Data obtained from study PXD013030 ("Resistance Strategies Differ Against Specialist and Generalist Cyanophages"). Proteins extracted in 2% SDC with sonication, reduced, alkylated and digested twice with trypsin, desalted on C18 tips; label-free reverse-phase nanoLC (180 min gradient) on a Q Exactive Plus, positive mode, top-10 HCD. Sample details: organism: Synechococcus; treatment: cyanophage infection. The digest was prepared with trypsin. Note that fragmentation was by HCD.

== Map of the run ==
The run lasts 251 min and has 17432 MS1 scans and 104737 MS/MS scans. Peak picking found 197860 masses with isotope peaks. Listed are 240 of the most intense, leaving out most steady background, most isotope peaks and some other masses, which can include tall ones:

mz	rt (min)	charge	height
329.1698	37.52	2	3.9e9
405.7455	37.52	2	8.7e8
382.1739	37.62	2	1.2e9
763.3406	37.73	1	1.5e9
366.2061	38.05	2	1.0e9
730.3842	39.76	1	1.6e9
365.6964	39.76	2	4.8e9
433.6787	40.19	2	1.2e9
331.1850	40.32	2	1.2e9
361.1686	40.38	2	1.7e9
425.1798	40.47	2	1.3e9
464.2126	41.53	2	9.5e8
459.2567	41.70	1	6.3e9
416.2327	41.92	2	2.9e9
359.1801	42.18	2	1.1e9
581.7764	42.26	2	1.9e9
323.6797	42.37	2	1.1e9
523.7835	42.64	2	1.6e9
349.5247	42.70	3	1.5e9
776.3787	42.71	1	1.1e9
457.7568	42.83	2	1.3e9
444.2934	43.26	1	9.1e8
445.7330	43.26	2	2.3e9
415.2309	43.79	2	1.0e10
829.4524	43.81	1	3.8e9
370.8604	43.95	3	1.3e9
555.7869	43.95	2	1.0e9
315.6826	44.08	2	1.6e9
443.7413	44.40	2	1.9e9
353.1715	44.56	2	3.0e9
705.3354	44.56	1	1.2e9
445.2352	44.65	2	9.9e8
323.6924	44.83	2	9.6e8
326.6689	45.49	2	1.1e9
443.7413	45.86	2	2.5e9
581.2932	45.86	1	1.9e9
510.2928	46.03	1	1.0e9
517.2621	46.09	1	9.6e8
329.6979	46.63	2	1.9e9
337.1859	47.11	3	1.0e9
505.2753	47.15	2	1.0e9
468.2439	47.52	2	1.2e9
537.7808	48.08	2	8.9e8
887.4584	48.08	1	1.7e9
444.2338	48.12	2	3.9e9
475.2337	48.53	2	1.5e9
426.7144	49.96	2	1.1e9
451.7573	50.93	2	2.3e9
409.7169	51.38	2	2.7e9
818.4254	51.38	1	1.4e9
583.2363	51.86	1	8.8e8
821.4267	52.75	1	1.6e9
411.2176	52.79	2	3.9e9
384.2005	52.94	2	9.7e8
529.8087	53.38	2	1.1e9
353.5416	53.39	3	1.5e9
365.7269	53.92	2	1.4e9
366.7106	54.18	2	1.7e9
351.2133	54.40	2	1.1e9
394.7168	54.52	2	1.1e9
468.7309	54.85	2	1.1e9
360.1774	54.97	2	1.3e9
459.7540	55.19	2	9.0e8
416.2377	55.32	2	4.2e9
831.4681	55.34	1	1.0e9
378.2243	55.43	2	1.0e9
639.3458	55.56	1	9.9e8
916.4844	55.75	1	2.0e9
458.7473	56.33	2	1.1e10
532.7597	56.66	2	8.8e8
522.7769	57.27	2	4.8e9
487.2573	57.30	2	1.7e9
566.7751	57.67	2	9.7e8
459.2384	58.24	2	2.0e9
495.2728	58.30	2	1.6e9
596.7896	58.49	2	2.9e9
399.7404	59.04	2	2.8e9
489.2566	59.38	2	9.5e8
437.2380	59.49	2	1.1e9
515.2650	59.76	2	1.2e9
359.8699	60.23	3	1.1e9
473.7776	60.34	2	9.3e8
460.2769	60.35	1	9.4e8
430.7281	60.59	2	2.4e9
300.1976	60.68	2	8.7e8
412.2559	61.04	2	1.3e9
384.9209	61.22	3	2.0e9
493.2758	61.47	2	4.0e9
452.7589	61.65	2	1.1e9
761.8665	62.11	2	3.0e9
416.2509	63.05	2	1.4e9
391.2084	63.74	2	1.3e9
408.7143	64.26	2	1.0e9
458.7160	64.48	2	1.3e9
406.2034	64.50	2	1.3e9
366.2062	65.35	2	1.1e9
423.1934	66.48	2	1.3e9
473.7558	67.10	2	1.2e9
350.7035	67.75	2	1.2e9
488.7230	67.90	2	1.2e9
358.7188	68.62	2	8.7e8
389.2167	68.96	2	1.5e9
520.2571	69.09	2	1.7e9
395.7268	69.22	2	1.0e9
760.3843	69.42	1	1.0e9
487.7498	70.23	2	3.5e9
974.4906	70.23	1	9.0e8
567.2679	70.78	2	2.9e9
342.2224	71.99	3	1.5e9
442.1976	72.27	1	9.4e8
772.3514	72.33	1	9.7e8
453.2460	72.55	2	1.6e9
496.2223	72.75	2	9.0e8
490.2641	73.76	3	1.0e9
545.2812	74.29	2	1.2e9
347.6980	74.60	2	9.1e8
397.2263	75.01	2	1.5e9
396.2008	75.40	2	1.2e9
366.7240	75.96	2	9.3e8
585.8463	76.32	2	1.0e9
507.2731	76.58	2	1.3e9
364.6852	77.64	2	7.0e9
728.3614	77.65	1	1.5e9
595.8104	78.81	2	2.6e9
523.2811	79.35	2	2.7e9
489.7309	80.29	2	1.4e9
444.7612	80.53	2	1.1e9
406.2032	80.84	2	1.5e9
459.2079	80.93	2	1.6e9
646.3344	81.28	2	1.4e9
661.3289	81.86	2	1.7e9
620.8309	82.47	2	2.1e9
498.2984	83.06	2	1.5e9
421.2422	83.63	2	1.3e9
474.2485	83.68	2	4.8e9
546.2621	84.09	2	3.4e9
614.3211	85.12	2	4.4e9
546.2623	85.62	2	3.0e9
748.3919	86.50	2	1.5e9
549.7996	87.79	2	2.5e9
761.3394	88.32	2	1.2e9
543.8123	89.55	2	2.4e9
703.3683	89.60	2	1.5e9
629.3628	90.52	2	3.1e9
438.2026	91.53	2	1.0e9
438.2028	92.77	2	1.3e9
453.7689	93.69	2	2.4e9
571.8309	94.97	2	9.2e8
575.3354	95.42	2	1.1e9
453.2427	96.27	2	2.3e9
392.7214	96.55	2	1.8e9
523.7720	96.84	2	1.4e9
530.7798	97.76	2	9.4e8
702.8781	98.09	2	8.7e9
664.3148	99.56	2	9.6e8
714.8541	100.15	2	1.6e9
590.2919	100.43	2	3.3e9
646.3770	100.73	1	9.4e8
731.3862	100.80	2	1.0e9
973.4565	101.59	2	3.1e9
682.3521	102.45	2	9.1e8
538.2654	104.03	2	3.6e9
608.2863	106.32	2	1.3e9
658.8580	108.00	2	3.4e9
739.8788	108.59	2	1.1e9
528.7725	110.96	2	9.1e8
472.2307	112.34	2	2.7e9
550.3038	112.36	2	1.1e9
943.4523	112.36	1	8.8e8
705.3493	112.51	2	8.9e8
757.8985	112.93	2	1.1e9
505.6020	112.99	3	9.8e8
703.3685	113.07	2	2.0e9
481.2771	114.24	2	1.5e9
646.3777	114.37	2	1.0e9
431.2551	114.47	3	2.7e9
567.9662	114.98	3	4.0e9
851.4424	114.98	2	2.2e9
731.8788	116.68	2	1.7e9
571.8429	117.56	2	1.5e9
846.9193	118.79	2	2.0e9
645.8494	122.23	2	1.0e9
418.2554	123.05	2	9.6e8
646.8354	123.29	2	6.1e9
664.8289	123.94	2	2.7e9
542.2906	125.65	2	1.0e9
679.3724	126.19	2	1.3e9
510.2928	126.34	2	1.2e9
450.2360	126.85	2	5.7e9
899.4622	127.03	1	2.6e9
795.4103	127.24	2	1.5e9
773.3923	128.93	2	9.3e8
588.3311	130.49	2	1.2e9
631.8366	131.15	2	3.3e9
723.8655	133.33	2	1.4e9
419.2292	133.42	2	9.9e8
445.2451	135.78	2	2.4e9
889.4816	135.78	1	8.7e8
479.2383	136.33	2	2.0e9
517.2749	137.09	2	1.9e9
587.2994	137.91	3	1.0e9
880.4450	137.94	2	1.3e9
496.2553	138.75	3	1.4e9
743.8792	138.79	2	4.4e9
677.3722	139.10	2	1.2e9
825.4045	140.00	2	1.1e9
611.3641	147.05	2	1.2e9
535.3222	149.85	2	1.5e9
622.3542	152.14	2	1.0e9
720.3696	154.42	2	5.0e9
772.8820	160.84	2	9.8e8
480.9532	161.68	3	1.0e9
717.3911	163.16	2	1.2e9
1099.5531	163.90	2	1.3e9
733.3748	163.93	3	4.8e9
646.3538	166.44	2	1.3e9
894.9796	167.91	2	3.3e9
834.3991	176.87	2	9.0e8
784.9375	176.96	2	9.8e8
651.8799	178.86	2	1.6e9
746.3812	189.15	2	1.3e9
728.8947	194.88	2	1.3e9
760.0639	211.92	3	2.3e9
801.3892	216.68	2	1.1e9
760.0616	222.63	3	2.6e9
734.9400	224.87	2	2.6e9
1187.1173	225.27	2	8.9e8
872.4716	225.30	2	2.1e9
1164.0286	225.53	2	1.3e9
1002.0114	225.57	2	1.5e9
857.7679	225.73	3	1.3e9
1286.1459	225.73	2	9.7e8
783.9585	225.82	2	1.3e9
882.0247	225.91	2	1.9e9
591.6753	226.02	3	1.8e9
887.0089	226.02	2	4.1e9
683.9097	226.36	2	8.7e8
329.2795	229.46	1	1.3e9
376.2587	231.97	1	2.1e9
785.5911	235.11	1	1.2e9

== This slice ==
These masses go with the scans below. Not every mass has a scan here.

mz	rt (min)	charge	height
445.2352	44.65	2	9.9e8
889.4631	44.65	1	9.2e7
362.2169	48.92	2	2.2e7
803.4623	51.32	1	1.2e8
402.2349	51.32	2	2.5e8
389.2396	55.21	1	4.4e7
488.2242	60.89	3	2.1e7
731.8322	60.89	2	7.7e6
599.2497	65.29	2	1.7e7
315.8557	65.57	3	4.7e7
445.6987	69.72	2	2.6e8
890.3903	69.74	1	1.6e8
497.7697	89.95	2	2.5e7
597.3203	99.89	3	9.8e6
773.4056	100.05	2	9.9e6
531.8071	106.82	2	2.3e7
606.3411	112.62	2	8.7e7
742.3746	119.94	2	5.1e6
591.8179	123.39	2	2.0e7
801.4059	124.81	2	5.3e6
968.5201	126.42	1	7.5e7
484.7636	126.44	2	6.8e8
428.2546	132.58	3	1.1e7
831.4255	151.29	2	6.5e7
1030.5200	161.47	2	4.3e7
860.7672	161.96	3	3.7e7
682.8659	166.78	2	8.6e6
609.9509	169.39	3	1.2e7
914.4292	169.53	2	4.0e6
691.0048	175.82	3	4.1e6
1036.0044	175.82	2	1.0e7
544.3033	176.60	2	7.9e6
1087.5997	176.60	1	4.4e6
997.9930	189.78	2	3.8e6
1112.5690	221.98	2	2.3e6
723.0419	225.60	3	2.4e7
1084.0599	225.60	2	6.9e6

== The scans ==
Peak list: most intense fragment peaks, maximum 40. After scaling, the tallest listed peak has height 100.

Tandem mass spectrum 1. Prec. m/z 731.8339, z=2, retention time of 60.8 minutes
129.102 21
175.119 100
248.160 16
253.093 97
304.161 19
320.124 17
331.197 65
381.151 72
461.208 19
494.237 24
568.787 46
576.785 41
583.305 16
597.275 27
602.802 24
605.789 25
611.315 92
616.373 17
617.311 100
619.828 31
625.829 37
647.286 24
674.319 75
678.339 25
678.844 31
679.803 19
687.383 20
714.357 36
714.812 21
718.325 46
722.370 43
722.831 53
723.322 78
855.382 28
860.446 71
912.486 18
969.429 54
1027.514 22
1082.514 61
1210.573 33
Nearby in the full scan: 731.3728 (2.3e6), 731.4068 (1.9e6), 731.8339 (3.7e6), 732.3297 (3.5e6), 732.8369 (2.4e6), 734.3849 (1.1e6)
ID: DHQLNHAWNGDR
Match confidence: very strong
Fragment assignments: [(175.12, "y(1)"), (253.09, "b(2)"), (381.15, "b(3)"), (461.21, "y(4)"), (494.24, "b(4)"), (597.28, "y(10)-NH3^2+"), (605.79, "y(10)^2+"), (647.29, "y(5)"), (674.32, "y(11)^2+"), (718.33, "y(6)"), (722.83, "p-H2O^2+"), (723.32, "p-NH3^2+"), (855.38, "y(7)"), (969.43, "y(8)"), (1082.51, "y(9)"), (1210.57, "y(10)")]

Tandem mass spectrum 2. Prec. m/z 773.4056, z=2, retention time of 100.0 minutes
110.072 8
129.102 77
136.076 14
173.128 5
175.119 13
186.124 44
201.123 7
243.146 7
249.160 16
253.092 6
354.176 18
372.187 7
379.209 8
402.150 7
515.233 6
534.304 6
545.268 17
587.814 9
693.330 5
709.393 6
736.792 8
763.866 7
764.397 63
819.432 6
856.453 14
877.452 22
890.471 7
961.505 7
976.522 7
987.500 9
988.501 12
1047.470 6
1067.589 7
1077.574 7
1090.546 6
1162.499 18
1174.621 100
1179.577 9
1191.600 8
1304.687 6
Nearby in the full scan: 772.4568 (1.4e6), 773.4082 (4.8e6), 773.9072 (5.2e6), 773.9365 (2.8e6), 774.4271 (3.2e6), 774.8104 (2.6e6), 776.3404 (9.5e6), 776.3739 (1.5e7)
ID: EGGKPTVIANAEGFR
Match confidence: very strong
Fragment assignments: [(173.13, "TV-CO internal"), (175.12, "y(1)"), (186.12, "GK internal"), (201.12, "TV internal"), (243.15, "GGK internal"), (354.18, "b(4)-H2O"), (372.19, "b(4)"), (379.21, "y(3)"), (587.81, "y(11)^2+"), (693.33, "y(6)"), (877.45, "y(8)"), (976.52, "y(9)"), (1077.57, "y(10)"), (1174.62, "y(11)")]

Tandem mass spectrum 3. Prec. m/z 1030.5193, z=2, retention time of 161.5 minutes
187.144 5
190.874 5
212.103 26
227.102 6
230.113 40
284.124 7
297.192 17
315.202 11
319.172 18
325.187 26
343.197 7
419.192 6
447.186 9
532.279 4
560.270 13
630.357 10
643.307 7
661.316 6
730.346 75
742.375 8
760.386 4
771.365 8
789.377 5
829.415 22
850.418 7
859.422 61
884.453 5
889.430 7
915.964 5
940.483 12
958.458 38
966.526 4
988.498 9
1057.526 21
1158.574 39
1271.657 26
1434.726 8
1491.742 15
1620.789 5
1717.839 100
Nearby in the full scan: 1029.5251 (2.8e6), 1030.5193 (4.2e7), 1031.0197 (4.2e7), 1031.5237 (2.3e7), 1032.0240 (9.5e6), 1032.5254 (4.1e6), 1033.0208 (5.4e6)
ID: GATIPEGYLEVEVVQRDGQ
Match confidence: strong
Fragment assignments: [(212.10, "b(3)-H2O"), (227.10, "PE internal"), (230.11, "b(3)"), (284.12, "PEG internal"), (315.20, "a(4)"), (325.19, "b(4)-H2O"), (343.20, "b(4)"), (447.19, "PEGY internal"), (560.27, "PEGYL internal"), (771.37, "b(8)-H2O"), (789.38, "b(8)"), (850.42, "y(15)-H2O^2+"), (859.42, "y(15)^2+"), (884.45, "b(9)-H2O"), (915.96, "y(16)^2+"), (1158.57, "y(10)"), (1271.66, "y(11)"), (1434.73, "y(12)"), (1491.74, "y(13)"), (1620.79, "y(14)"), (1717.84, "y(15)")]

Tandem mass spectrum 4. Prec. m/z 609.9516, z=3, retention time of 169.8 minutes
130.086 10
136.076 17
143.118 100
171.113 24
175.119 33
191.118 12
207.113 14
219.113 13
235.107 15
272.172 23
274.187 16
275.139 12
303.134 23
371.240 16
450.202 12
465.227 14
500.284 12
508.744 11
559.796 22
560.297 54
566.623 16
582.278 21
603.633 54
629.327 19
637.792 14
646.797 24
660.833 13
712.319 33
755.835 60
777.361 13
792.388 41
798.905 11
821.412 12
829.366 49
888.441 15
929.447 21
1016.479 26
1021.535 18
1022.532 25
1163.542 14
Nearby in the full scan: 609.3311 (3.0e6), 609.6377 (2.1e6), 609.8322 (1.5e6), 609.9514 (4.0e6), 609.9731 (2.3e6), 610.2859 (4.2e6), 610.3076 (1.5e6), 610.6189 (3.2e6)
ID: GIFSMEFSHYEEVPR
Match confidence: very strong
Fragment assignments: [(136.08, "imm. Y"), (143.12, "a(2)"), (171.11, "b(2)"), (175.12, "y(1)"), (207.11, "FS-CO internal"), (235.11, "FS internal"), (272.17, "y(2)"), (371.24, "y(3)"), (465.23, "y(7)^2+"), (500.28, "y(4)"), (508.74, "y(8)^2+"), (582.28, "y(9)^2+"), (629.33, "y(5)"), (637.79, "y(10)-H2O^2+"), (646.80, "y(10)^2+"), (712.32, "y(11)^2+"), (755.84, "y(12)^2+"), (792.39, "y(6)"), (829.37, "y(13)^2+"), (929.45, "y(7)"), (1016.48, "y(8)"), (1163.54, "y(9)")]

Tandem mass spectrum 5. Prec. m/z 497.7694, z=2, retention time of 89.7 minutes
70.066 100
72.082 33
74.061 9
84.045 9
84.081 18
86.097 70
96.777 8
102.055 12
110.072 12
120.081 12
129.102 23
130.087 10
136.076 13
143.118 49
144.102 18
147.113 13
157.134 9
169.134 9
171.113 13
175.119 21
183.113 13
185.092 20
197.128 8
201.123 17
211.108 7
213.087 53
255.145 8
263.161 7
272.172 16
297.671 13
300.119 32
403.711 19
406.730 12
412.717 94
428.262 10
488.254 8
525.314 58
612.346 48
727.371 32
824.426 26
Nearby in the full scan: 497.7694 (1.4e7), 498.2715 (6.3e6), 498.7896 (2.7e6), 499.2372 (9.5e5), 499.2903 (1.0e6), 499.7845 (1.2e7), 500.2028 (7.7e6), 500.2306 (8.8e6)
ID: GLPDSPGVPR
Match confidence: very strong
Fragment assignments: [(70.07, "imm. P"), (72.08, "imm. V"), (86.10, "imm. L/I"), (143.12, "a(2)"), (169.13, "VP-CO internal"), (171.11, "b(2)"), (175.12, "y(1)"), (185.09, "SP internal"), (197.13, "VP internal"), (213.09, "PD internal"), (255.15, "y(2)-NH3"), (263.16, "y(5)^2+"), (272.17, "y(2)"), (297.67, "y(6)-H2O^2+"), (300.12, "PDS internal"), (403.71, "y(8)-H2O^2+"), (412.72, "y(8)^2+"), (428.26, "y(4)"), (525.31, "y(5)"), (612.35, "y(6)"), (727.37, "y(7)"), (824.43, "y(8)")]

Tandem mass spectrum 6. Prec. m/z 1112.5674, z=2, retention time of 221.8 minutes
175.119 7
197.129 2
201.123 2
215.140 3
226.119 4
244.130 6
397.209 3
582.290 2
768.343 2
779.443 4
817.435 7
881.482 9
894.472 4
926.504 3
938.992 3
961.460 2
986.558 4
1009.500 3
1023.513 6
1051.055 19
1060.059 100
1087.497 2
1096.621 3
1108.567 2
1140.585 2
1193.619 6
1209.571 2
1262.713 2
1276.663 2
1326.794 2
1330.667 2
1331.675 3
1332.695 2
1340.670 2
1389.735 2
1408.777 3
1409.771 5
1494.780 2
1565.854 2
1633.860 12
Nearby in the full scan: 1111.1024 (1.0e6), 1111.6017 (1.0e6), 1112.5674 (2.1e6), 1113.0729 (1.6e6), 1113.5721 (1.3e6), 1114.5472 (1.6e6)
ID: EIDKPFLM[+57.0215]AVEDVFSITGR
Match confidence: very weak
Fragment assignments: [(175.12, "y(1)"), (215.14, "a(2)"), (779.44, "y(7)"), (894.47, "y(8)"), (1023.51, "y(9)"), (1193.62, "y(11)"), (1330.67, "b(11)"), (1494.78, "y(13)")]

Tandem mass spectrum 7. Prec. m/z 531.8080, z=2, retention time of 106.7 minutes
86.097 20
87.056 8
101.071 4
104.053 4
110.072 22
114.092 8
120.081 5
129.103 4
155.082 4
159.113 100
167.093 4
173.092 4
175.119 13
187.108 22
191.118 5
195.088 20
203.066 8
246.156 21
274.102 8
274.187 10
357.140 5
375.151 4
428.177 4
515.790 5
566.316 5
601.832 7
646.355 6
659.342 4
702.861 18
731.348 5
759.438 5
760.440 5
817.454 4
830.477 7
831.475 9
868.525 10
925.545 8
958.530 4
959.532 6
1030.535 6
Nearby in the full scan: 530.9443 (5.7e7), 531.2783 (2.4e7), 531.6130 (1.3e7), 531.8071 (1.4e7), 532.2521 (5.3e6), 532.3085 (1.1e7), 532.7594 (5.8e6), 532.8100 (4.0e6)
ID: HGPIALLDAR
Match confidence: strong
Fragment assignments: [(86.10, "imm. L/I"), (110.07, "imm. H"), (167.09, "a(2)"), (175.12, "y(1)"), (195.09, "b(2)"), (246.16, "y(2)"), (817.45, "b(8)"), (868.53, "y(8)"), (925.55, "y(9)")]
Probable second peptide in the scan: SVSDATAQAIDKEVR, charge 3, m/z 530.61; its peaks: b(2) 187.11, y(2) 274.19, y(5) 646.36, y(6) 759.44, y(7) 830.48, y(8) 958.53

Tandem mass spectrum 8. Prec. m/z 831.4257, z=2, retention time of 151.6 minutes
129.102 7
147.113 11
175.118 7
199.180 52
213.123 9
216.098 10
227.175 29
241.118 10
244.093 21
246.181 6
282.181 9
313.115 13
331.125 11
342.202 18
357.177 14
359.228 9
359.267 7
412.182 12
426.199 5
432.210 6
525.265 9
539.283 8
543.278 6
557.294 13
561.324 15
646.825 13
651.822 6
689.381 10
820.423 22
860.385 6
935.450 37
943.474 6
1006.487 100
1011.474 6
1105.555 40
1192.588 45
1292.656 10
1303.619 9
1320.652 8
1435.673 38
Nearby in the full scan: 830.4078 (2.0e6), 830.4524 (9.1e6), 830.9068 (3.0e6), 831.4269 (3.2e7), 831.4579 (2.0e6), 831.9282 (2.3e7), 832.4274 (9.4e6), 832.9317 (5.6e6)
ID: ILDQSVADM[+15.9949]QADLVK
Match confidence: very strong
Fragment assignments: [(129.10, "y(1)-H2O"), (147.11, "y(1)"), (199.18, "a(2)"), (216.10, "QS internal"), (227.18, "b(2)"), (244.09, "DQ internal"), (246.18, "y(2)"), (313.12, "DQS-H2O internal"), (331.13, "DQS internal"), (342.20, "b(3)"), (357.18, "LDQ internal"), (359.27, "y(3)"), (539.28, "b(5)-H2O"), (557.29, "b(5)"), (651.82, "y(12)-H2O^2+"), (820.42, "y(7)"), (935.45, "y(8)"), (1006.49, "y(9)"), (1105.56, "y(10)"), (1192.59, "y(11)"), (1320.65, "y(12)"), (1435.67, "y(13)")]

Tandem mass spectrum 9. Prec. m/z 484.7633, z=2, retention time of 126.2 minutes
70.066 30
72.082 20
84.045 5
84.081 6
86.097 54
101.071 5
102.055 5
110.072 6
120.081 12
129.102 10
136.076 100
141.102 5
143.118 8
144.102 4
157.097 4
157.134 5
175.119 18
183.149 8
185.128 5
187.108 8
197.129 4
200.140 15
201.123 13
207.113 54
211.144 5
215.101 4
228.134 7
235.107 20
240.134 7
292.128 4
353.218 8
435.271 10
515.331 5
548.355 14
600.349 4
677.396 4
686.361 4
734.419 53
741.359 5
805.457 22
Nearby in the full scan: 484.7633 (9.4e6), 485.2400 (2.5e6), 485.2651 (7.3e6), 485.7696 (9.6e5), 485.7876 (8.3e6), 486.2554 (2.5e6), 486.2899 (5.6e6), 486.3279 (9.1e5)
ID: YAGEIFLR
Match confidence: very strong
Fragment assignments: [(84.05, "imm. E-H2O"), (86.10, "imm. L/I"), (102.06, "imm. E"), (120.08, "imm. F"), (136.08, "imm. Y"), (175.12, "y(1)"), (207.11, "a(2)"), (235.11, "b(2)"), (292.13, "b(3)"), (435.27, "y(3)"), (548.36, "y(4)"), (677.40, "y(5)"), (734.42, "y(6)"), (805.46, "y(7)")]

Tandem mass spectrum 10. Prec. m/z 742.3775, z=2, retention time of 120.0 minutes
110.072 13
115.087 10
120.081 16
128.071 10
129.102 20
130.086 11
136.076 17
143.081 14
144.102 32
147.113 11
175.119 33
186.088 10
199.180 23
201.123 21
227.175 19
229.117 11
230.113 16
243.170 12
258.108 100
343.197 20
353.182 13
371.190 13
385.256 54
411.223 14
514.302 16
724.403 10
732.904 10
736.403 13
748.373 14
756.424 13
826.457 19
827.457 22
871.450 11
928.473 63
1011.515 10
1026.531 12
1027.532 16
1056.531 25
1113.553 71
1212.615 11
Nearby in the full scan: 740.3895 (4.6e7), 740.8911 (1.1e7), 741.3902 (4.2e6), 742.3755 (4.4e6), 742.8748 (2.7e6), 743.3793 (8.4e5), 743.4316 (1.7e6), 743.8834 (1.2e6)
ID: AADLGQGDELEPIR
Match confidence: strong
Fragment assignments: [(115.09, "a(2)"), (143.08, "b(2)"), (175.12, "y(1)"), (186.09, "GQ internal"), (201.12, "DL-CO internal"), (229.12, "DL internal"), (230.11, "a(3)"), (258.11, "b(3)"), (343.20, "a(4)"), (353.18, "b(4)-H2O"), (371.19, "b(4)"), (385.26, "y(3)"), (514.30, "y(4)"), (756.42, "y(6)"), (871.45, "y(7)"), (928.47, "y(8)"), (1056.53, "y(9)"), (1113.55, "y(10)")]

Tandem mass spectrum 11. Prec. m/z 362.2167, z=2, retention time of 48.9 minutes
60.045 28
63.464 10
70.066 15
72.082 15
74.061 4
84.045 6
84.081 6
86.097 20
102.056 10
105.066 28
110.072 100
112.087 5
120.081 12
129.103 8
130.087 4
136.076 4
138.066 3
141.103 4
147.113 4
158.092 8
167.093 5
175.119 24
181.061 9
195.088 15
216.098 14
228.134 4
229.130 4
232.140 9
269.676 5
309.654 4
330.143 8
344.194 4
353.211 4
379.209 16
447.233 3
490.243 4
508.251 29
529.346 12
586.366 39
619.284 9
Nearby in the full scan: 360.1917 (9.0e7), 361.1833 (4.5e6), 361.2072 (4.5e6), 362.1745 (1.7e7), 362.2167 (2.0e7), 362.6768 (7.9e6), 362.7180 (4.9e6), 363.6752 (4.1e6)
ID: HGGILAR
Match confidence: weak
Next best: HGLAGLR (weak)
Another sequence also explains some of the peaks.
Fragment assignments (top candidate): [(86.10, "imm. L/I"), (110.07, "imm. H"), (112.09, "imm. R-NH3"), (158.09, "y(1)-NH3"), (167.09, "a(2)"), (175.12, "y(1)"), (195.09, "b(2)"), (228.13, "GGI internal"), (229.13, "y(2)-NH3"), (353.21, "p-H2O^2+"), (529.35, "y(5)"), (586.37, "y(6)")]

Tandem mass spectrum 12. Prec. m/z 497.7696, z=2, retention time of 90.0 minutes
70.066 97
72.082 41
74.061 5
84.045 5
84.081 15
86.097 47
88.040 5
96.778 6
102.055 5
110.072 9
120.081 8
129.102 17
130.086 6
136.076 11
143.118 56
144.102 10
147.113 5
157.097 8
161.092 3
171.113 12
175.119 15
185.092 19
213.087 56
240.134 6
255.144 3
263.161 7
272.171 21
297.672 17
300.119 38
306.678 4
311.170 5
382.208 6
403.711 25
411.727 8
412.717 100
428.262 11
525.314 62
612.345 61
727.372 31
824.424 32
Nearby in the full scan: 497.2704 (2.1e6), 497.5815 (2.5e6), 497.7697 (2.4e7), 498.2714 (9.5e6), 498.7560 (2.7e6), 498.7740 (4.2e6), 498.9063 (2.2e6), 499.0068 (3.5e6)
The same precursor as scan 5 and at about the same time. Recurring here: scan 5's y(2), y(4), y(5), y(5)^2+, y(6), y(7), y(8) and y(8)^2+.
ID: GLPDSPGVPR
Match confidence: very strong
Fragment assignments: [(70.07, "imm. P"), (72.08, "imm. V"), (86.10, "imm. L/I"), (88.04, "imm. D"), (129.10, "GV-CO internal"), (143.12, "a(2)"), (157.10, "GV internal"), (171.11, "b(2)"), (175.12, "y(1)"), (185.09, "SP internal"), (213.09, "PD internal"), (255.14, "y(2)-NH3"), (263.16, "y(5)^2+"), (272.17, "y(2)"), (297.67, "y(6)-H2O^2+"), (300.12, "PDS internal"), (306.68, "y(6)^2+"), (403.71, "y(8)-H2O^2+"), (412.72, "y(8)^2+"), (428.26, "y(4)"), (525.31, "y(5)"), (612.35, "y(6)"), (727.37, "y(7)"), (824.42, "y(8)")]

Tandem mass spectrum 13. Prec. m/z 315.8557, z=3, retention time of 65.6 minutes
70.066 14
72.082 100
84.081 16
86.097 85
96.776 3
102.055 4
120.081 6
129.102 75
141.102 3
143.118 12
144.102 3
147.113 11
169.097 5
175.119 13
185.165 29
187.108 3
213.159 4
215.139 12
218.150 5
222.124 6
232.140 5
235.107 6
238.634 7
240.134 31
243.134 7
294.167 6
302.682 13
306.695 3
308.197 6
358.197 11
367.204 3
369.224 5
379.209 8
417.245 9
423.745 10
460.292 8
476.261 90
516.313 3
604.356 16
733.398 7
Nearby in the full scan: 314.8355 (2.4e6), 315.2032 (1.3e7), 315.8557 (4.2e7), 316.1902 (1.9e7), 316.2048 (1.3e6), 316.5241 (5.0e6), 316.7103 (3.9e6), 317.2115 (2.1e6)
ID: VIEKPFGR
Match confidence: very strong
Fragment assignments: [(70.07, "imm. P"), (72.08, "imm. V"), (84.08, "imm. K-NH3"), (86.10, "imm. L/I"), (102.06, "imm. E"), (120.08, "imm. F"), (175.12, "y(1)"), (185.17, "a(2)"), (213.16, "b(2)"), (215.14, "IE-CO internal"), (232.14, "y(2)"), (238.63, "y(4)^2+"), (243.13, "IE internal"), (294.17, "y(5)-NH3^2+"), (302.68, "y(5)^2+"), (358.20, "y(6)-H2O^2+"), (367.20, "y(6)^2+"), (379.21, "y(3)"), (423.75, "y(7)^2+"), (476.26, "y(4)"), (604.36, "y(5)"), (733.40, "y(6)")]

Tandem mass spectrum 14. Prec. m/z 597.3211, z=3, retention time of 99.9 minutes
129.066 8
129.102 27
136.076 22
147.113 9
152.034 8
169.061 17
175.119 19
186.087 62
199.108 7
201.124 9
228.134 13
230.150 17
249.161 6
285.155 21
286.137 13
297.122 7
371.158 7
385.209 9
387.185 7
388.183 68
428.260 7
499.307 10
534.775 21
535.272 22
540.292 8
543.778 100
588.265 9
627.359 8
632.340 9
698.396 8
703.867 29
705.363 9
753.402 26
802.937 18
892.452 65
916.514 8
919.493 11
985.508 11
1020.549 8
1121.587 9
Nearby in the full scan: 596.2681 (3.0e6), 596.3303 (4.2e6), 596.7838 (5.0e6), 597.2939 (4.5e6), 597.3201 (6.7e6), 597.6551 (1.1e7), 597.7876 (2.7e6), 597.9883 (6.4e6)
ID: GQVVGEVTKPETINYR
Match confidence: strong
Fragment assignments: [(136.08, "imm. Y"), (169.06, "b(2)-NH3"), (175.12, "y(1)"), (186.09, "b(2)"), (285.16, "b(3)"), (286.14, "VGE internal"), (385.21, "VVGE internal"), (387.19, "GEVT internal"), (703.87, "y(12)^2+"), (753.40, "y(13)^2+"), (802.94, "y(14)^2+"), (892.45, "y(7)"), (1020.55, "y(8)"), (1121.59, "y(9)")]

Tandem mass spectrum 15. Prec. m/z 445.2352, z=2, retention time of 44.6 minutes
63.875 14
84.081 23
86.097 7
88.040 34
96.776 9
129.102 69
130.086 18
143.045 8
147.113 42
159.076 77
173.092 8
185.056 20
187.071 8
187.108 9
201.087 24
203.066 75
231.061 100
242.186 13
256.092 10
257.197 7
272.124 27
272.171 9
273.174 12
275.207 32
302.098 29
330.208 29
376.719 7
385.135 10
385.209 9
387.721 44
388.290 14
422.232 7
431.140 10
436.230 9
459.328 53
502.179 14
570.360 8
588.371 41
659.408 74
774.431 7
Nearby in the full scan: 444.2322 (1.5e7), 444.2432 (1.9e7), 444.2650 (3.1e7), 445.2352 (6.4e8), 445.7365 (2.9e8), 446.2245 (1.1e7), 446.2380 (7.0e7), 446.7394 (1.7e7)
ID: DDAEAIKK
Match confidence: very strong
Fragment assignments: [(84.08, "imm. K-NH3"), (86.10, "imm. L/I"), (88.04, "a(1)"), (129.10, "y(1)-H2O"), (130.09, "y(1)-NH3"), (147.11, "y(1)"), (159.08, "DA-CO internal"), (173.09, "AE-CO internal"), (187.07, "DA internal"), (201.09, "AE internal"), (203.07, "a(2)"), (231.06, "b(2)"), (242.19, "IK internal"), (257.20, "y(2)-H2O"), (272.12, "AEA internal"), (275.21, "y(2)"), (302.10, "b(3)"), (330.21, "y(6)^2+"), (385.21, "AEAI internal"), (387.72, "y(7)^2+"), (388.29, "y(3)"), (431.14, "b(4)"), (436.23, "p-H2O^2+"), (459.33, "y(4)"), (502.18, "b(5)"), (570.36, "y(5)-H2O"), (588.37, "y(5)"), (659.41, "y(6)"), (774.43, "y(7)")]

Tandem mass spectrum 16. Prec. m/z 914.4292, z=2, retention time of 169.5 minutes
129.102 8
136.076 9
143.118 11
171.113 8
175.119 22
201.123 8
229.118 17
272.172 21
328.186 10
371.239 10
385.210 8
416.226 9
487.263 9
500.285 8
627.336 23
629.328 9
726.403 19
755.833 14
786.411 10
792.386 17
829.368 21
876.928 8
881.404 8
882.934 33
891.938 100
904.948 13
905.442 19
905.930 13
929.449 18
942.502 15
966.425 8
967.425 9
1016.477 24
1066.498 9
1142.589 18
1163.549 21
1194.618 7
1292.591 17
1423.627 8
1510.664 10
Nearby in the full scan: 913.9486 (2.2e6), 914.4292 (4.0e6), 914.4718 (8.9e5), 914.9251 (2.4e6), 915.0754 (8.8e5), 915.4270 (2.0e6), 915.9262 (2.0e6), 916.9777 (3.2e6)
Same neutral mass as scan 4, in a different charge state and at about the same time. The peaks in common include that scan's y(4), y(5), y(6), y(7), y(8), y(9), y(12)^2+ and y(13)^2+.
ID: GIFSMEFSHYEEVPR
Match confidence: strong
Fragment assignments: [(136.08, "imm. Y"), (143.12, "a(2)"), (171.11, "b(2)"), (175.12, "y(1)"), (201.12, "EV-CO internal"), (229.12, "EV internal"), (272.17, "y(2)"), (371.24, "y(3)"), (500.29, "y(4)"), (629.33, "y(5)"), (755.83, "y(12)^2+"), (792.39, "y(6)"), (829.37, "y(13)^2+"), (929.45, "y(7)"), (1016.48, "y(8)"), (1163.55, "y(9)"), (1292.59, "y(10)"), (1423.63, "y(11)"), (1510.66, "y(12)")]

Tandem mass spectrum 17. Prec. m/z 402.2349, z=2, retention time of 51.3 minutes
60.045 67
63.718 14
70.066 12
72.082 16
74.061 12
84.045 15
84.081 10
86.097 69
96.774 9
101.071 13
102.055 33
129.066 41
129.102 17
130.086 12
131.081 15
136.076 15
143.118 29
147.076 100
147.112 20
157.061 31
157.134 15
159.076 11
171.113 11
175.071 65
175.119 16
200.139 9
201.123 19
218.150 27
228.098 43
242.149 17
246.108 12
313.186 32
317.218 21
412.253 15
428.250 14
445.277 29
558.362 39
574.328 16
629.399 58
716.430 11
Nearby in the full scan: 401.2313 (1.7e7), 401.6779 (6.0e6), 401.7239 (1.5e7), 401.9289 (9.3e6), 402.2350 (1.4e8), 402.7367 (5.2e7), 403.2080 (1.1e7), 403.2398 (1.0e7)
ID: SSAIQVAK
Match confidence: very strong
Fragment assignments: [(60.05, "a(1)"), (72.08, "imm. V"), (84.05, "imm. Q-NH3"), (84.08, "imm. K-NH3"), (86.10, "imm. L/I"), (101.07, "imm. Q"), (129.10, "y(1)-H2O"), (130.09, "y(1)-NH3"), (131.08, "SA-CO internal"), (143.12, "VA-CO internal"), (147.08, "a(2)"), (147.11, "y(1)"), (157.06, "b(2)-H2O"), (159.08, "SA internal"), (171.11, "VA internal"), (175.07, "b(2)"), (200.14, "y(2)-H2O"), (201.12, "y(2)-NH3"), (218.15, "y(2)"), (228.10, "b(3)-H2O"), (242.15, "IQ internal"), (246.11, "b(3)"), (313.19, "AIQ internal"), (317.22, "y(3)"), (412.25, "AIQV internal"), (428.25, "y(4)-NH3"), (445.28, "y(4)"), (558.36, "y(5)"), (629.40, "y(6)"), (716.43, "y(7)")]

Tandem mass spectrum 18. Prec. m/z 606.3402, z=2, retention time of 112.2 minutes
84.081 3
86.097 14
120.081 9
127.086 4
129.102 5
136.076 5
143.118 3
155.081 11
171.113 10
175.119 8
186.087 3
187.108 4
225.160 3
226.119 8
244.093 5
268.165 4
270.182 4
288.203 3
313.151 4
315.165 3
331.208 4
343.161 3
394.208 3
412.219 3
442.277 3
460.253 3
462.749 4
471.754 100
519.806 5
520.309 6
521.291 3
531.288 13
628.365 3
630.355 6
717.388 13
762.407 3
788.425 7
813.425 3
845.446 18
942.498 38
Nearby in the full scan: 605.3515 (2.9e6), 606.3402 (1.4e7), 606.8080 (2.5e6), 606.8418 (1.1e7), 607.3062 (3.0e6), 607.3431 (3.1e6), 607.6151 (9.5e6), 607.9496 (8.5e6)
ID: LGVPGASVAEGVR
Match confidence: very strong
Fragment assignments: [(86.10, "imm. L/I"), (127.09, "PG-CO internal"), (143.12, "a(2)"), (155.08, "PG internal"), (171.11, "b(2)"), (175.12, "y(1)"), (187.11, "SV internal"), (226.12, "PGA internal"), (270.18, "b(3)"), (313.15, "PGAS internal"), (315.17, "GASV internal"), (331.21, "y(3)"), (412.22, "PGASV internal"), (460.25, "y(4)"), (462.75, "y(10)-H2O^2+"), (471.75, "y(10)^2+"), (521.29, "y(11)^2+"), (531.29, "y(5)"), (630.36, "y(6)"), (717.39, "y(7)"), (788.43, "y(8)"), (845.45, "y(9)"), (942.50, "y(10)")]

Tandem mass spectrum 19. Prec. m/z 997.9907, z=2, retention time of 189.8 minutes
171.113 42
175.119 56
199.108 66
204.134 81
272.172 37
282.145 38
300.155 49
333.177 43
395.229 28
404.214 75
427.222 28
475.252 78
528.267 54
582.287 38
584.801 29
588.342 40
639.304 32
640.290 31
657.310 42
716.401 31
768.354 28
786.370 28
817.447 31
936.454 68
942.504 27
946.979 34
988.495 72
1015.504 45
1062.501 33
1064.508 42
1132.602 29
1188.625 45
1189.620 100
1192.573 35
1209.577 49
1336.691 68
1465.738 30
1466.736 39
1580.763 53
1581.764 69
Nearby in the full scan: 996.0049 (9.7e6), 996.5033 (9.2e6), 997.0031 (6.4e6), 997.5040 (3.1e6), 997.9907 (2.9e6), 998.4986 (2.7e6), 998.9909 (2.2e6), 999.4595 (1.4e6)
ID: TPTLDEFGSNLTQQAADGK selected as M+2
Match confidence: strong
Fragment assignments: [(171.11, "a(2)"), (199.11, "b(2)"), (204.13, "y(2)"), (272.17, "a(3)"), (282.15, "b(3)-H2O"), (300.16, "b(3)"), (395.23, "b(4)-H2O"), (528.27, "b(5)"), (639.30, "b(6)-H2O"), (657.31, "b(6)"), (786.37, "b(7)-H2O"), (988.50, "p-NH3^2+"), (1062.50, "b(10)"), (1132.60, "y(11)"), (1189.62, "y(12)"), (1336.69, "y(13)"), (1465.74, "y(14)"), (1466.74, "y(14) 13C"), (1580.76, "y(15)"), (1581.76, "y(15) 13C")]

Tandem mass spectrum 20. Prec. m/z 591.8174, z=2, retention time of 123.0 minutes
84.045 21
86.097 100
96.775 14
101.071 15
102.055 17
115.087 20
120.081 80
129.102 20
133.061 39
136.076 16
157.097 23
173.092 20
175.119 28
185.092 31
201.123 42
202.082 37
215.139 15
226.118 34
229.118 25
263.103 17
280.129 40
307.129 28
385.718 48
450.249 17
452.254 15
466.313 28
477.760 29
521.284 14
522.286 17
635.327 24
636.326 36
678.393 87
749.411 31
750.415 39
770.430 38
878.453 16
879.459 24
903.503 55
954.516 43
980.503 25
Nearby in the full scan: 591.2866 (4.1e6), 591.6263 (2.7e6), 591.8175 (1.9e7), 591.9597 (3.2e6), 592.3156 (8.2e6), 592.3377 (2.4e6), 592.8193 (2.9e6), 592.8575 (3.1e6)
ID: RPVLPDPQFN
Match confidence: strong
Fragment assignments: [(84.05, "imm. Q-NH3"), (86.10, "imm. L/I"), (101.07, "imm. Q"), (120.08, "imm. F"), (133.06, "y(1)"), (263.10, "y(2)-NH3"), (280.13, "y(2)"), (452.25, "b(8)^2+"), (466.31, "b(4)"), (522.29, "PVLPD internal"), (678.39, "b(6)"), (903.50, "b(8)")]

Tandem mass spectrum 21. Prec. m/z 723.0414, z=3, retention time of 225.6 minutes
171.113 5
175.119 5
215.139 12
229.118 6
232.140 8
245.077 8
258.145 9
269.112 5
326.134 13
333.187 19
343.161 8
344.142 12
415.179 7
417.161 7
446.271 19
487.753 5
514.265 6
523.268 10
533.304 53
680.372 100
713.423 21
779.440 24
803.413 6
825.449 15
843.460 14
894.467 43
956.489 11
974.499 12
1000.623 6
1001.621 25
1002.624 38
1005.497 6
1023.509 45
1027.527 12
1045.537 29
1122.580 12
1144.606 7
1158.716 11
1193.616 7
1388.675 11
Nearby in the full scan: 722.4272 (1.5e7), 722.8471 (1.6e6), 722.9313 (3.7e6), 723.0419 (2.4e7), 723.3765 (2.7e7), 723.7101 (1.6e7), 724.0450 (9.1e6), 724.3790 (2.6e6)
ID: EIDKPFLMAVEDVFSITGR
Match confidence: very strong
Fragment assignments: [(171.11, "AV internal"), (175.12, "y(1)"), (215.14, "a(2)"), (229.12, "ID internal"), (232.14, "y(2)"), (245.08, "ED internal"), (326.13, "VED-H2O internal"), (333.19, "y(3)"), (344.14, "VED internal"), (415.18, "AVED internal"), (446.27, "y(4)"), (487.75, "b(8)^2+"), (514.27, "b(9)-H2O^2+"), (523.27, "b(9)^2+"), (533.30, "y(5)"), (680.37, "y(6)"), (779.44, "y(7)"), (825.45, "b(7)-H2O"), (843.46, "b(7)"), (894.47, "y(8)"), (956.49, "b(8)-H2O"), (974.50, "b(8)"), (1005.50, "y(9)-H2O"), (1023.51, "y(9)"), (1027.53, "b(9)-H2O"), (1045.54, "b(9)"), (1122.58, "y(10)"), (1144.61, "b(10)"), (1193.62, "y(11)"), (1388.68, "b(12)")]

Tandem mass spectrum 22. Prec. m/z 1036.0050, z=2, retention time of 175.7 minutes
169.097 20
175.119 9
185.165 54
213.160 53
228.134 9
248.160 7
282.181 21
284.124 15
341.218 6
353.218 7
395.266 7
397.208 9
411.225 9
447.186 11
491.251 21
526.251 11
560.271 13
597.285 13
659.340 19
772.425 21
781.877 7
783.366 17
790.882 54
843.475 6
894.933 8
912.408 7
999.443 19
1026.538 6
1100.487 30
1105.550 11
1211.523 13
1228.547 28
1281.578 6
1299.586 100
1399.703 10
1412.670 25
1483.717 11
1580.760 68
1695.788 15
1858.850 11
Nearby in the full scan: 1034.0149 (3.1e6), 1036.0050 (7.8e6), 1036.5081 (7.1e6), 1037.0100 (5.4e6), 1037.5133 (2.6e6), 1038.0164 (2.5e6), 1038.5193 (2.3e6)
ID: LVYDPAIAQTSEWADYTK
Match confidence: very strong
Fragment assignments: [(169.10, "PA internal"), (185.17, "a(2)"), (213.16, "b(2)"), (248.16, "y(2)"), (282.18, "PAI internal"), (284.12, "DPA internal"), (353.22, "PAIA internal"), (397.21, "DPAI internal"), (411.23, "y(3)"), (447.19, "YDPA internal"), (491.25, "b(4)"), (526.25, "y(4)"), (597.29, "y(5)"), (659.34, "b(6)"), (772.43, "b(7)"), (781.88, "y(14)-H2O^2+"), (783.37, "y(6)"), (790.88, "y(14)^2+"), (912.41, "y(7)"), (999.44, "y(8)"), (1100.49, "y(9)"), (1211.52, "y(10)-NH3"), (1228.55, "y(10)"), (1281.58, "y(11)-H2O"), (1299.59, "y(11)"), (1412.67, "y(12)"), (1483.72, "y(13)"), (1580.76, "y(14)"), (1695.79, "y(15)"), (1858.85, "y(16)")]

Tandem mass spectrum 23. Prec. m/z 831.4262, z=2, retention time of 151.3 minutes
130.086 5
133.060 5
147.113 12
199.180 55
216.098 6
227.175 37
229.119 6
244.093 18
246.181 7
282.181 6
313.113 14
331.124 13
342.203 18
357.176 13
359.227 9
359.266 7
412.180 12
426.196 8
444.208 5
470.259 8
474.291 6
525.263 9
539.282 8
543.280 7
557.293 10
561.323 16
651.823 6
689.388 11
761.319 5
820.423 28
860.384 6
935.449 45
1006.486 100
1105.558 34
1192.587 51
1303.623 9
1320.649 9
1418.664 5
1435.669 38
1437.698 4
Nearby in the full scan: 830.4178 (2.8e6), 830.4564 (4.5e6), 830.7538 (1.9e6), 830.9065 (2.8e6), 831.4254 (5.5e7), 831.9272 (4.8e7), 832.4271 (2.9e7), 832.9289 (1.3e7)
The same precursor as scan 8 and at about the same time. Recurring here: that scan's y(3), y(7), y(8), y(9), y(10), y(11), y(12) and y(13).
ID: ILDQSVADM[+15.9949]QADLVK
Match confidence: very strong
Fragment assignments: [(130.09, "y(1)-NH3"), (147.11, "y(1)"), (199.18, "a(2)"), (216.10, "QS internal"), (227.18, "b(2)"), (229.12, "LD internal"), (244.09, "DQ internal"), (246.18, "y(2)"), (313.11, "DQS-H2O internal"), (331.12, "DQS internal"), (342.20, "b(3)"), (357.18, "LDQ internal"), (359.27, "y(3)"), (444.21, "LDQS internal"), (470.26, "b(4)"), (474.29, "y(4)"), (539.28, "b(5)-H2O"), (557.29, "b(5)"), (651.82, "y(12)-H2O^2+"), (820.42, "y(7)"), (935.45, "y(8)"), (1006.49, "y(9)"), (1105.56, "y(10)"), (1192.59, "y(11)"), (1320.65, "y(12)"), (1435.67, "y(13)")]

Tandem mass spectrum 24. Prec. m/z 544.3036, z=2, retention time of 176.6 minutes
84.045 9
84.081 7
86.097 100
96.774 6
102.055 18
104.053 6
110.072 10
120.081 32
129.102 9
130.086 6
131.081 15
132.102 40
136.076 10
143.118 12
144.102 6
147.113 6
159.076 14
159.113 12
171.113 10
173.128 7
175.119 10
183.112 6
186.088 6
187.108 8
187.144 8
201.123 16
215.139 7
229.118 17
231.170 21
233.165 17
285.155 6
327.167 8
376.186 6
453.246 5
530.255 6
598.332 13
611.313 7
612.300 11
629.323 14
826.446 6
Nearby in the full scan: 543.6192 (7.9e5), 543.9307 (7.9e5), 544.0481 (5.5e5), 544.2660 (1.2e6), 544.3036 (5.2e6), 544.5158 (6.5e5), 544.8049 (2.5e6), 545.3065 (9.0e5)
ID: SASVANVVEVL
Match confidence: very strong
Fragment assignments: [(84.05, "imm. E-H2O"), (86.10, "imm. L/I"), (102.06, "imm. E"), (131.08, "a(2)"), (132.10, "y(1)"), (143.12, "VA-CO internal"), (159.08, "b(2)"), (159.11, "SV-CO internal"), (171.11, "VA internal"), (186.09, "AN internal"), (187.11, "SV internal"), (201.12, "VE-CO internal"), (229.12, "VE internal"), (231.17, "y(2)"), (285.16, "VAN internal"), (327.17, "b(4)-H2O"), (530.26, "b(6)"), (611.31, "b(7)-H2O"), (612.30, "b(7)-NH3"), (629.32, "b(7)")]

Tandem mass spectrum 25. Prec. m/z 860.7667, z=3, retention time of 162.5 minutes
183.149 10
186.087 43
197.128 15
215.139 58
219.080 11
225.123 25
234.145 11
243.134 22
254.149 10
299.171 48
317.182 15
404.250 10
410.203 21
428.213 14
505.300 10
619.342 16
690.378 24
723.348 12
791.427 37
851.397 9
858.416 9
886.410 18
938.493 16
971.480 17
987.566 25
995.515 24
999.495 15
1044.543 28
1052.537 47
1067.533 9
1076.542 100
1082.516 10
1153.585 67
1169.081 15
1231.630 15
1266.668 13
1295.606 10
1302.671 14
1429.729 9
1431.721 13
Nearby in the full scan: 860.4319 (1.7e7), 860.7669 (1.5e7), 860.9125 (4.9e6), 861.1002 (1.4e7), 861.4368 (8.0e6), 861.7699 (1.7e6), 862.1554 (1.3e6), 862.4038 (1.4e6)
ID: unassigned

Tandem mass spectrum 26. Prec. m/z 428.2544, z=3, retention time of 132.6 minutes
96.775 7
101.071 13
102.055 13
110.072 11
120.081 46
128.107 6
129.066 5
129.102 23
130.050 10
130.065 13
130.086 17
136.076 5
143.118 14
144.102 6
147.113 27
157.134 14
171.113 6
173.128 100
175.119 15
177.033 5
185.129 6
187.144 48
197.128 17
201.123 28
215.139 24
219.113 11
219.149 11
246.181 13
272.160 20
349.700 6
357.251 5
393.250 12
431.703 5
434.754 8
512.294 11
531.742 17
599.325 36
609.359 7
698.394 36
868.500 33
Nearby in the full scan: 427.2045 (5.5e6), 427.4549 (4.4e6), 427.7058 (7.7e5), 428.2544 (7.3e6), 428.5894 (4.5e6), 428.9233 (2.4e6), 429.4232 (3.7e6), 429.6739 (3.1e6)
ID: TVTLGIVSSLHR
Match confidence: very strong
Fragment assignments: [(110.07, "imm. H"), (173.13, "a(2)"), (175.12, "y(1)"), (201.12, "b(2)"), (272.16, "TLG internal"), (349.70, "y(6)^2+"), (434.75, "y(8)^2+"), (512.29, "y(4)"), (599.33, "y(5)"), (698.39, "y(6)"), (868.50, "y(8)")]

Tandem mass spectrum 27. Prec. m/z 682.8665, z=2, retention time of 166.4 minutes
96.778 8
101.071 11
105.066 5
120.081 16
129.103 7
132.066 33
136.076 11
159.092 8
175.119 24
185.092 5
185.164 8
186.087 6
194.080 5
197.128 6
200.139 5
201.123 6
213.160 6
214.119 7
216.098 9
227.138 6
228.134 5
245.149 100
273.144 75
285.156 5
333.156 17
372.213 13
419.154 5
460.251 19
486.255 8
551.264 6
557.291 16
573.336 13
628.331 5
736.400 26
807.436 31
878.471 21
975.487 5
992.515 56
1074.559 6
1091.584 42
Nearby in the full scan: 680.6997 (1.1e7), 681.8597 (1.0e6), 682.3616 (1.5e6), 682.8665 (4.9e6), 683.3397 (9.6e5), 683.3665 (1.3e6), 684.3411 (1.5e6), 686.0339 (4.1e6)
ID: no reliable match

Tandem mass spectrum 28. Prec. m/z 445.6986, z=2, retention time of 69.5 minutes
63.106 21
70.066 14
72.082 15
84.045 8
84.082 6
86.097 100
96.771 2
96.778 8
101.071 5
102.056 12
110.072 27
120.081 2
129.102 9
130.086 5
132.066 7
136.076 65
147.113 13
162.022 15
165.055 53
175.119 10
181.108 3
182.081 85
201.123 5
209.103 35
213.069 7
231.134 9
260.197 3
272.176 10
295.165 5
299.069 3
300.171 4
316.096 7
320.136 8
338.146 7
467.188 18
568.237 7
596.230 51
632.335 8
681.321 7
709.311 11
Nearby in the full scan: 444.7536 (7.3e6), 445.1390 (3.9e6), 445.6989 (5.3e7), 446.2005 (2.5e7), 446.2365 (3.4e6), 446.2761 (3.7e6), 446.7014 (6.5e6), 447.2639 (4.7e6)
ID: HAEEELY
Match confidence: very strong
Fragment assignments: [(84.05, "imm. E-H2O"), (86.10, "imm. L/I"), (102.06, "imm. E"), (110.07, "imm. H"), (136.08, "imm. Y"), (181.11, "a(2)"), (182.08, "y(1)"), (209.10, "b(2)"), (295.17, "y(2)"), (320.14, "b(3)-H2O"), (338.15, "b(3)"), (467.19, "b(4)"), (568.24, "a(5)"), (596.23, "b(5)"), (681.32, "a(6)"), (709.31, "b(6)")]

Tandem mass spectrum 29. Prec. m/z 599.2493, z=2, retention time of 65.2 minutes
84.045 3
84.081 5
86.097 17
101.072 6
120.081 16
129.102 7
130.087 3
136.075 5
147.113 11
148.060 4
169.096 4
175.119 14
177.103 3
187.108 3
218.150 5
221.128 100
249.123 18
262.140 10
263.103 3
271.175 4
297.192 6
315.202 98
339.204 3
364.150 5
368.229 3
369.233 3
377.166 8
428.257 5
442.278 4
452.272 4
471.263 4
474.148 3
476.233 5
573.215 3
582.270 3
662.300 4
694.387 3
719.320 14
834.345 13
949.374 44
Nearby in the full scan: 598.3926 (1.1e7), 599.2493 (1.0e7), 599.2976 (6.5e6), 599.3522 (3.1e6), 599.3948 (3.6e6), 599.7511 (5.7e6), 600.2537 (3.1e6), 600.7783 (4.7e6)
ID: TFDDGGEVDDK
Match confidence: very strong
Fragment assignments: [(84.05, "imm. E-H2O"), (84.08, "imm. K-NH3"), (120.08, "imm. F"), (129.10, "y(1)-H2O"), (130.09, "y(1)-NH3"), (147.11, "y(1)"), (221.13, "a(2)"), (249.12, "b(2)"), (262.14, "y(2)"), (263.10, "FD internal"), (364.15, "b(3)"), (377.17, "y(3)"), (476.23, "y(4)"), (662.30, "y(6)"), (719.32, "y(7)"), (834.35, "y(8)"), (949.37, "y(9)")]

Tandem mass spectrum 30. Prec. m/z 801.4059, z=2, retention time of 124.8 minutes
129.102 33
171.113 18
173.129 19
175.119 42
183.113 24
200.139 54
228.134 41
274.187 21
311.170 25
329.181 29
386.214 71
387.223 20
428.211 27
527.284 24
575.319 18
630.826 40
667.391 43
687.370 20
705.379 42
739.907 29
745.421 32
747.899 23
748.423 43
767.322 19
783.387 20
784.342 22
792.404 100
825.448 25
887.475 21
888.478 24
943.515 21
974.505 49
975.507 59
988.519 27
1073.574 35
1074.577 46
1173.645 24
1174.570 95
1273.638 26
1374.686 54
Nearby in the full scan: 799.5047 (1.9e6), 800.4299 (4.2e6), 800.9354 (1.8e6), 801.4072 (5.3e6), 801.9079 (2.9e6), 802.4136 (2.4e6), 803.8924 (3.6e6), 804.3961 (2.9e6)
ID: QVTVGENEGIESALR
Match confidence: strong
Fragment assignments: [(175.12, "y(1)"), (200.14, "a(2)"), (228.13, "b(2)"), (311.17, "b(3)-H2O"), (329.18, "b(3)"), (575.32, "y(5)"), (745.42, "y(7)"), (792.40, "p-H2O^2+"), (1174.57, "y(11)"), (1273.64, "y(12)"), (1374.69, "y(13)")]

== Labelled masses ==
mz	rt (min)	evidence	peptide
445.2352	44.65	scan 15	DDAEAIKK
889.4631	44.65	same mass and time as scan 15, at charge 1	DDAEAIKK
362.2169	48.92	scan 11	HGGILAR (uncertain)
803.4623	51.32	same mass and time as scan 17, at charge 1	SSAIQVAK
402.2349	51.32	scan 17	SSAIQVAK
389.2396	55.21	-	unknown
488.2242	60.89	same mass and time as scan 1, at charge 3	DHQLNHAWNGDR
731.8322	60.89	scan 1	DHQLNHAWNGDR
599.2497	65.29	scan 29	TFDDGGEVDDK
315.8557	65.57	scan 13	VIEKPFGR
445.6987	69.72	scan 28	HAEEELY
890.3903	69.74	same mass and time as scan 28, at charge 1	HAEEELY
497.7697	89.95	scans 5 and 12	GLPDSPGVPR
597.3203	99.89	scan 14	GQVVGEVTKPETINYR
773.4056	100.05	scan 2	EGGKPTVIANAEGFR
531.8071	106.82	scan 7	HGPIALLDAR
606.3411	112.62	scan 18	LGVPGASVAEGVR
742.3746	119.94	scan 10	AADLGQGDELEPIR
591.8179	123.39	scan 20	RPVLPDPQFN
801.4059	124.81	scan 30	QVTVGENEGIESALR
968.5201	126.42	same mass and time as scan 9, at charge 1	YAGEIFLR
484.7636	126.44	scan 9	YAGEIFLR
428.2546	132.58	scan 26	TVTLGIVSSLHR
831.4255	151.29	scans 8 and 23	ILDQSVADM[+15.9949]QADLVK
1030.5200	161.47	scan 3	GATIPEGYLEVEVVQRDGQ
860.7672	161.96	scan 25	unknown
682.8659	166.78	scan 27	unknown
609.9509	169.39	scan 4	GIFSMEFSHYEEVPR
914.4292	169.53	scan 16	GIFSMEFSHYEEVPR
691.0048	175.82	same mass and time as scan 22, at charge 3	LVYDPAIAQTSEWADYTK
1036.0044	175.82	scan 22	LVYDPAIAQTSEWADYTK
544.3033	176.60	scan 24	SASVANVVEVL
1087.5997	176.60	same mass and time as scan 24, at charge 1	SASVANVVEVL
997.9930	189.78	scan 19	TPTLDEFGSNLTQQAADGK selected as M+2
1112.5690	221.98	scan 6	EIDKPFLM[+57.0215]AVEDVFSITGR (only a guess)
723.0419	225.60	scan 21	EIDKPFLMAVEDVFSITGR
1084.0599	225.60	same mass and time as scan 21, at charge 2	EIDKPFLMAVEDVFSITGR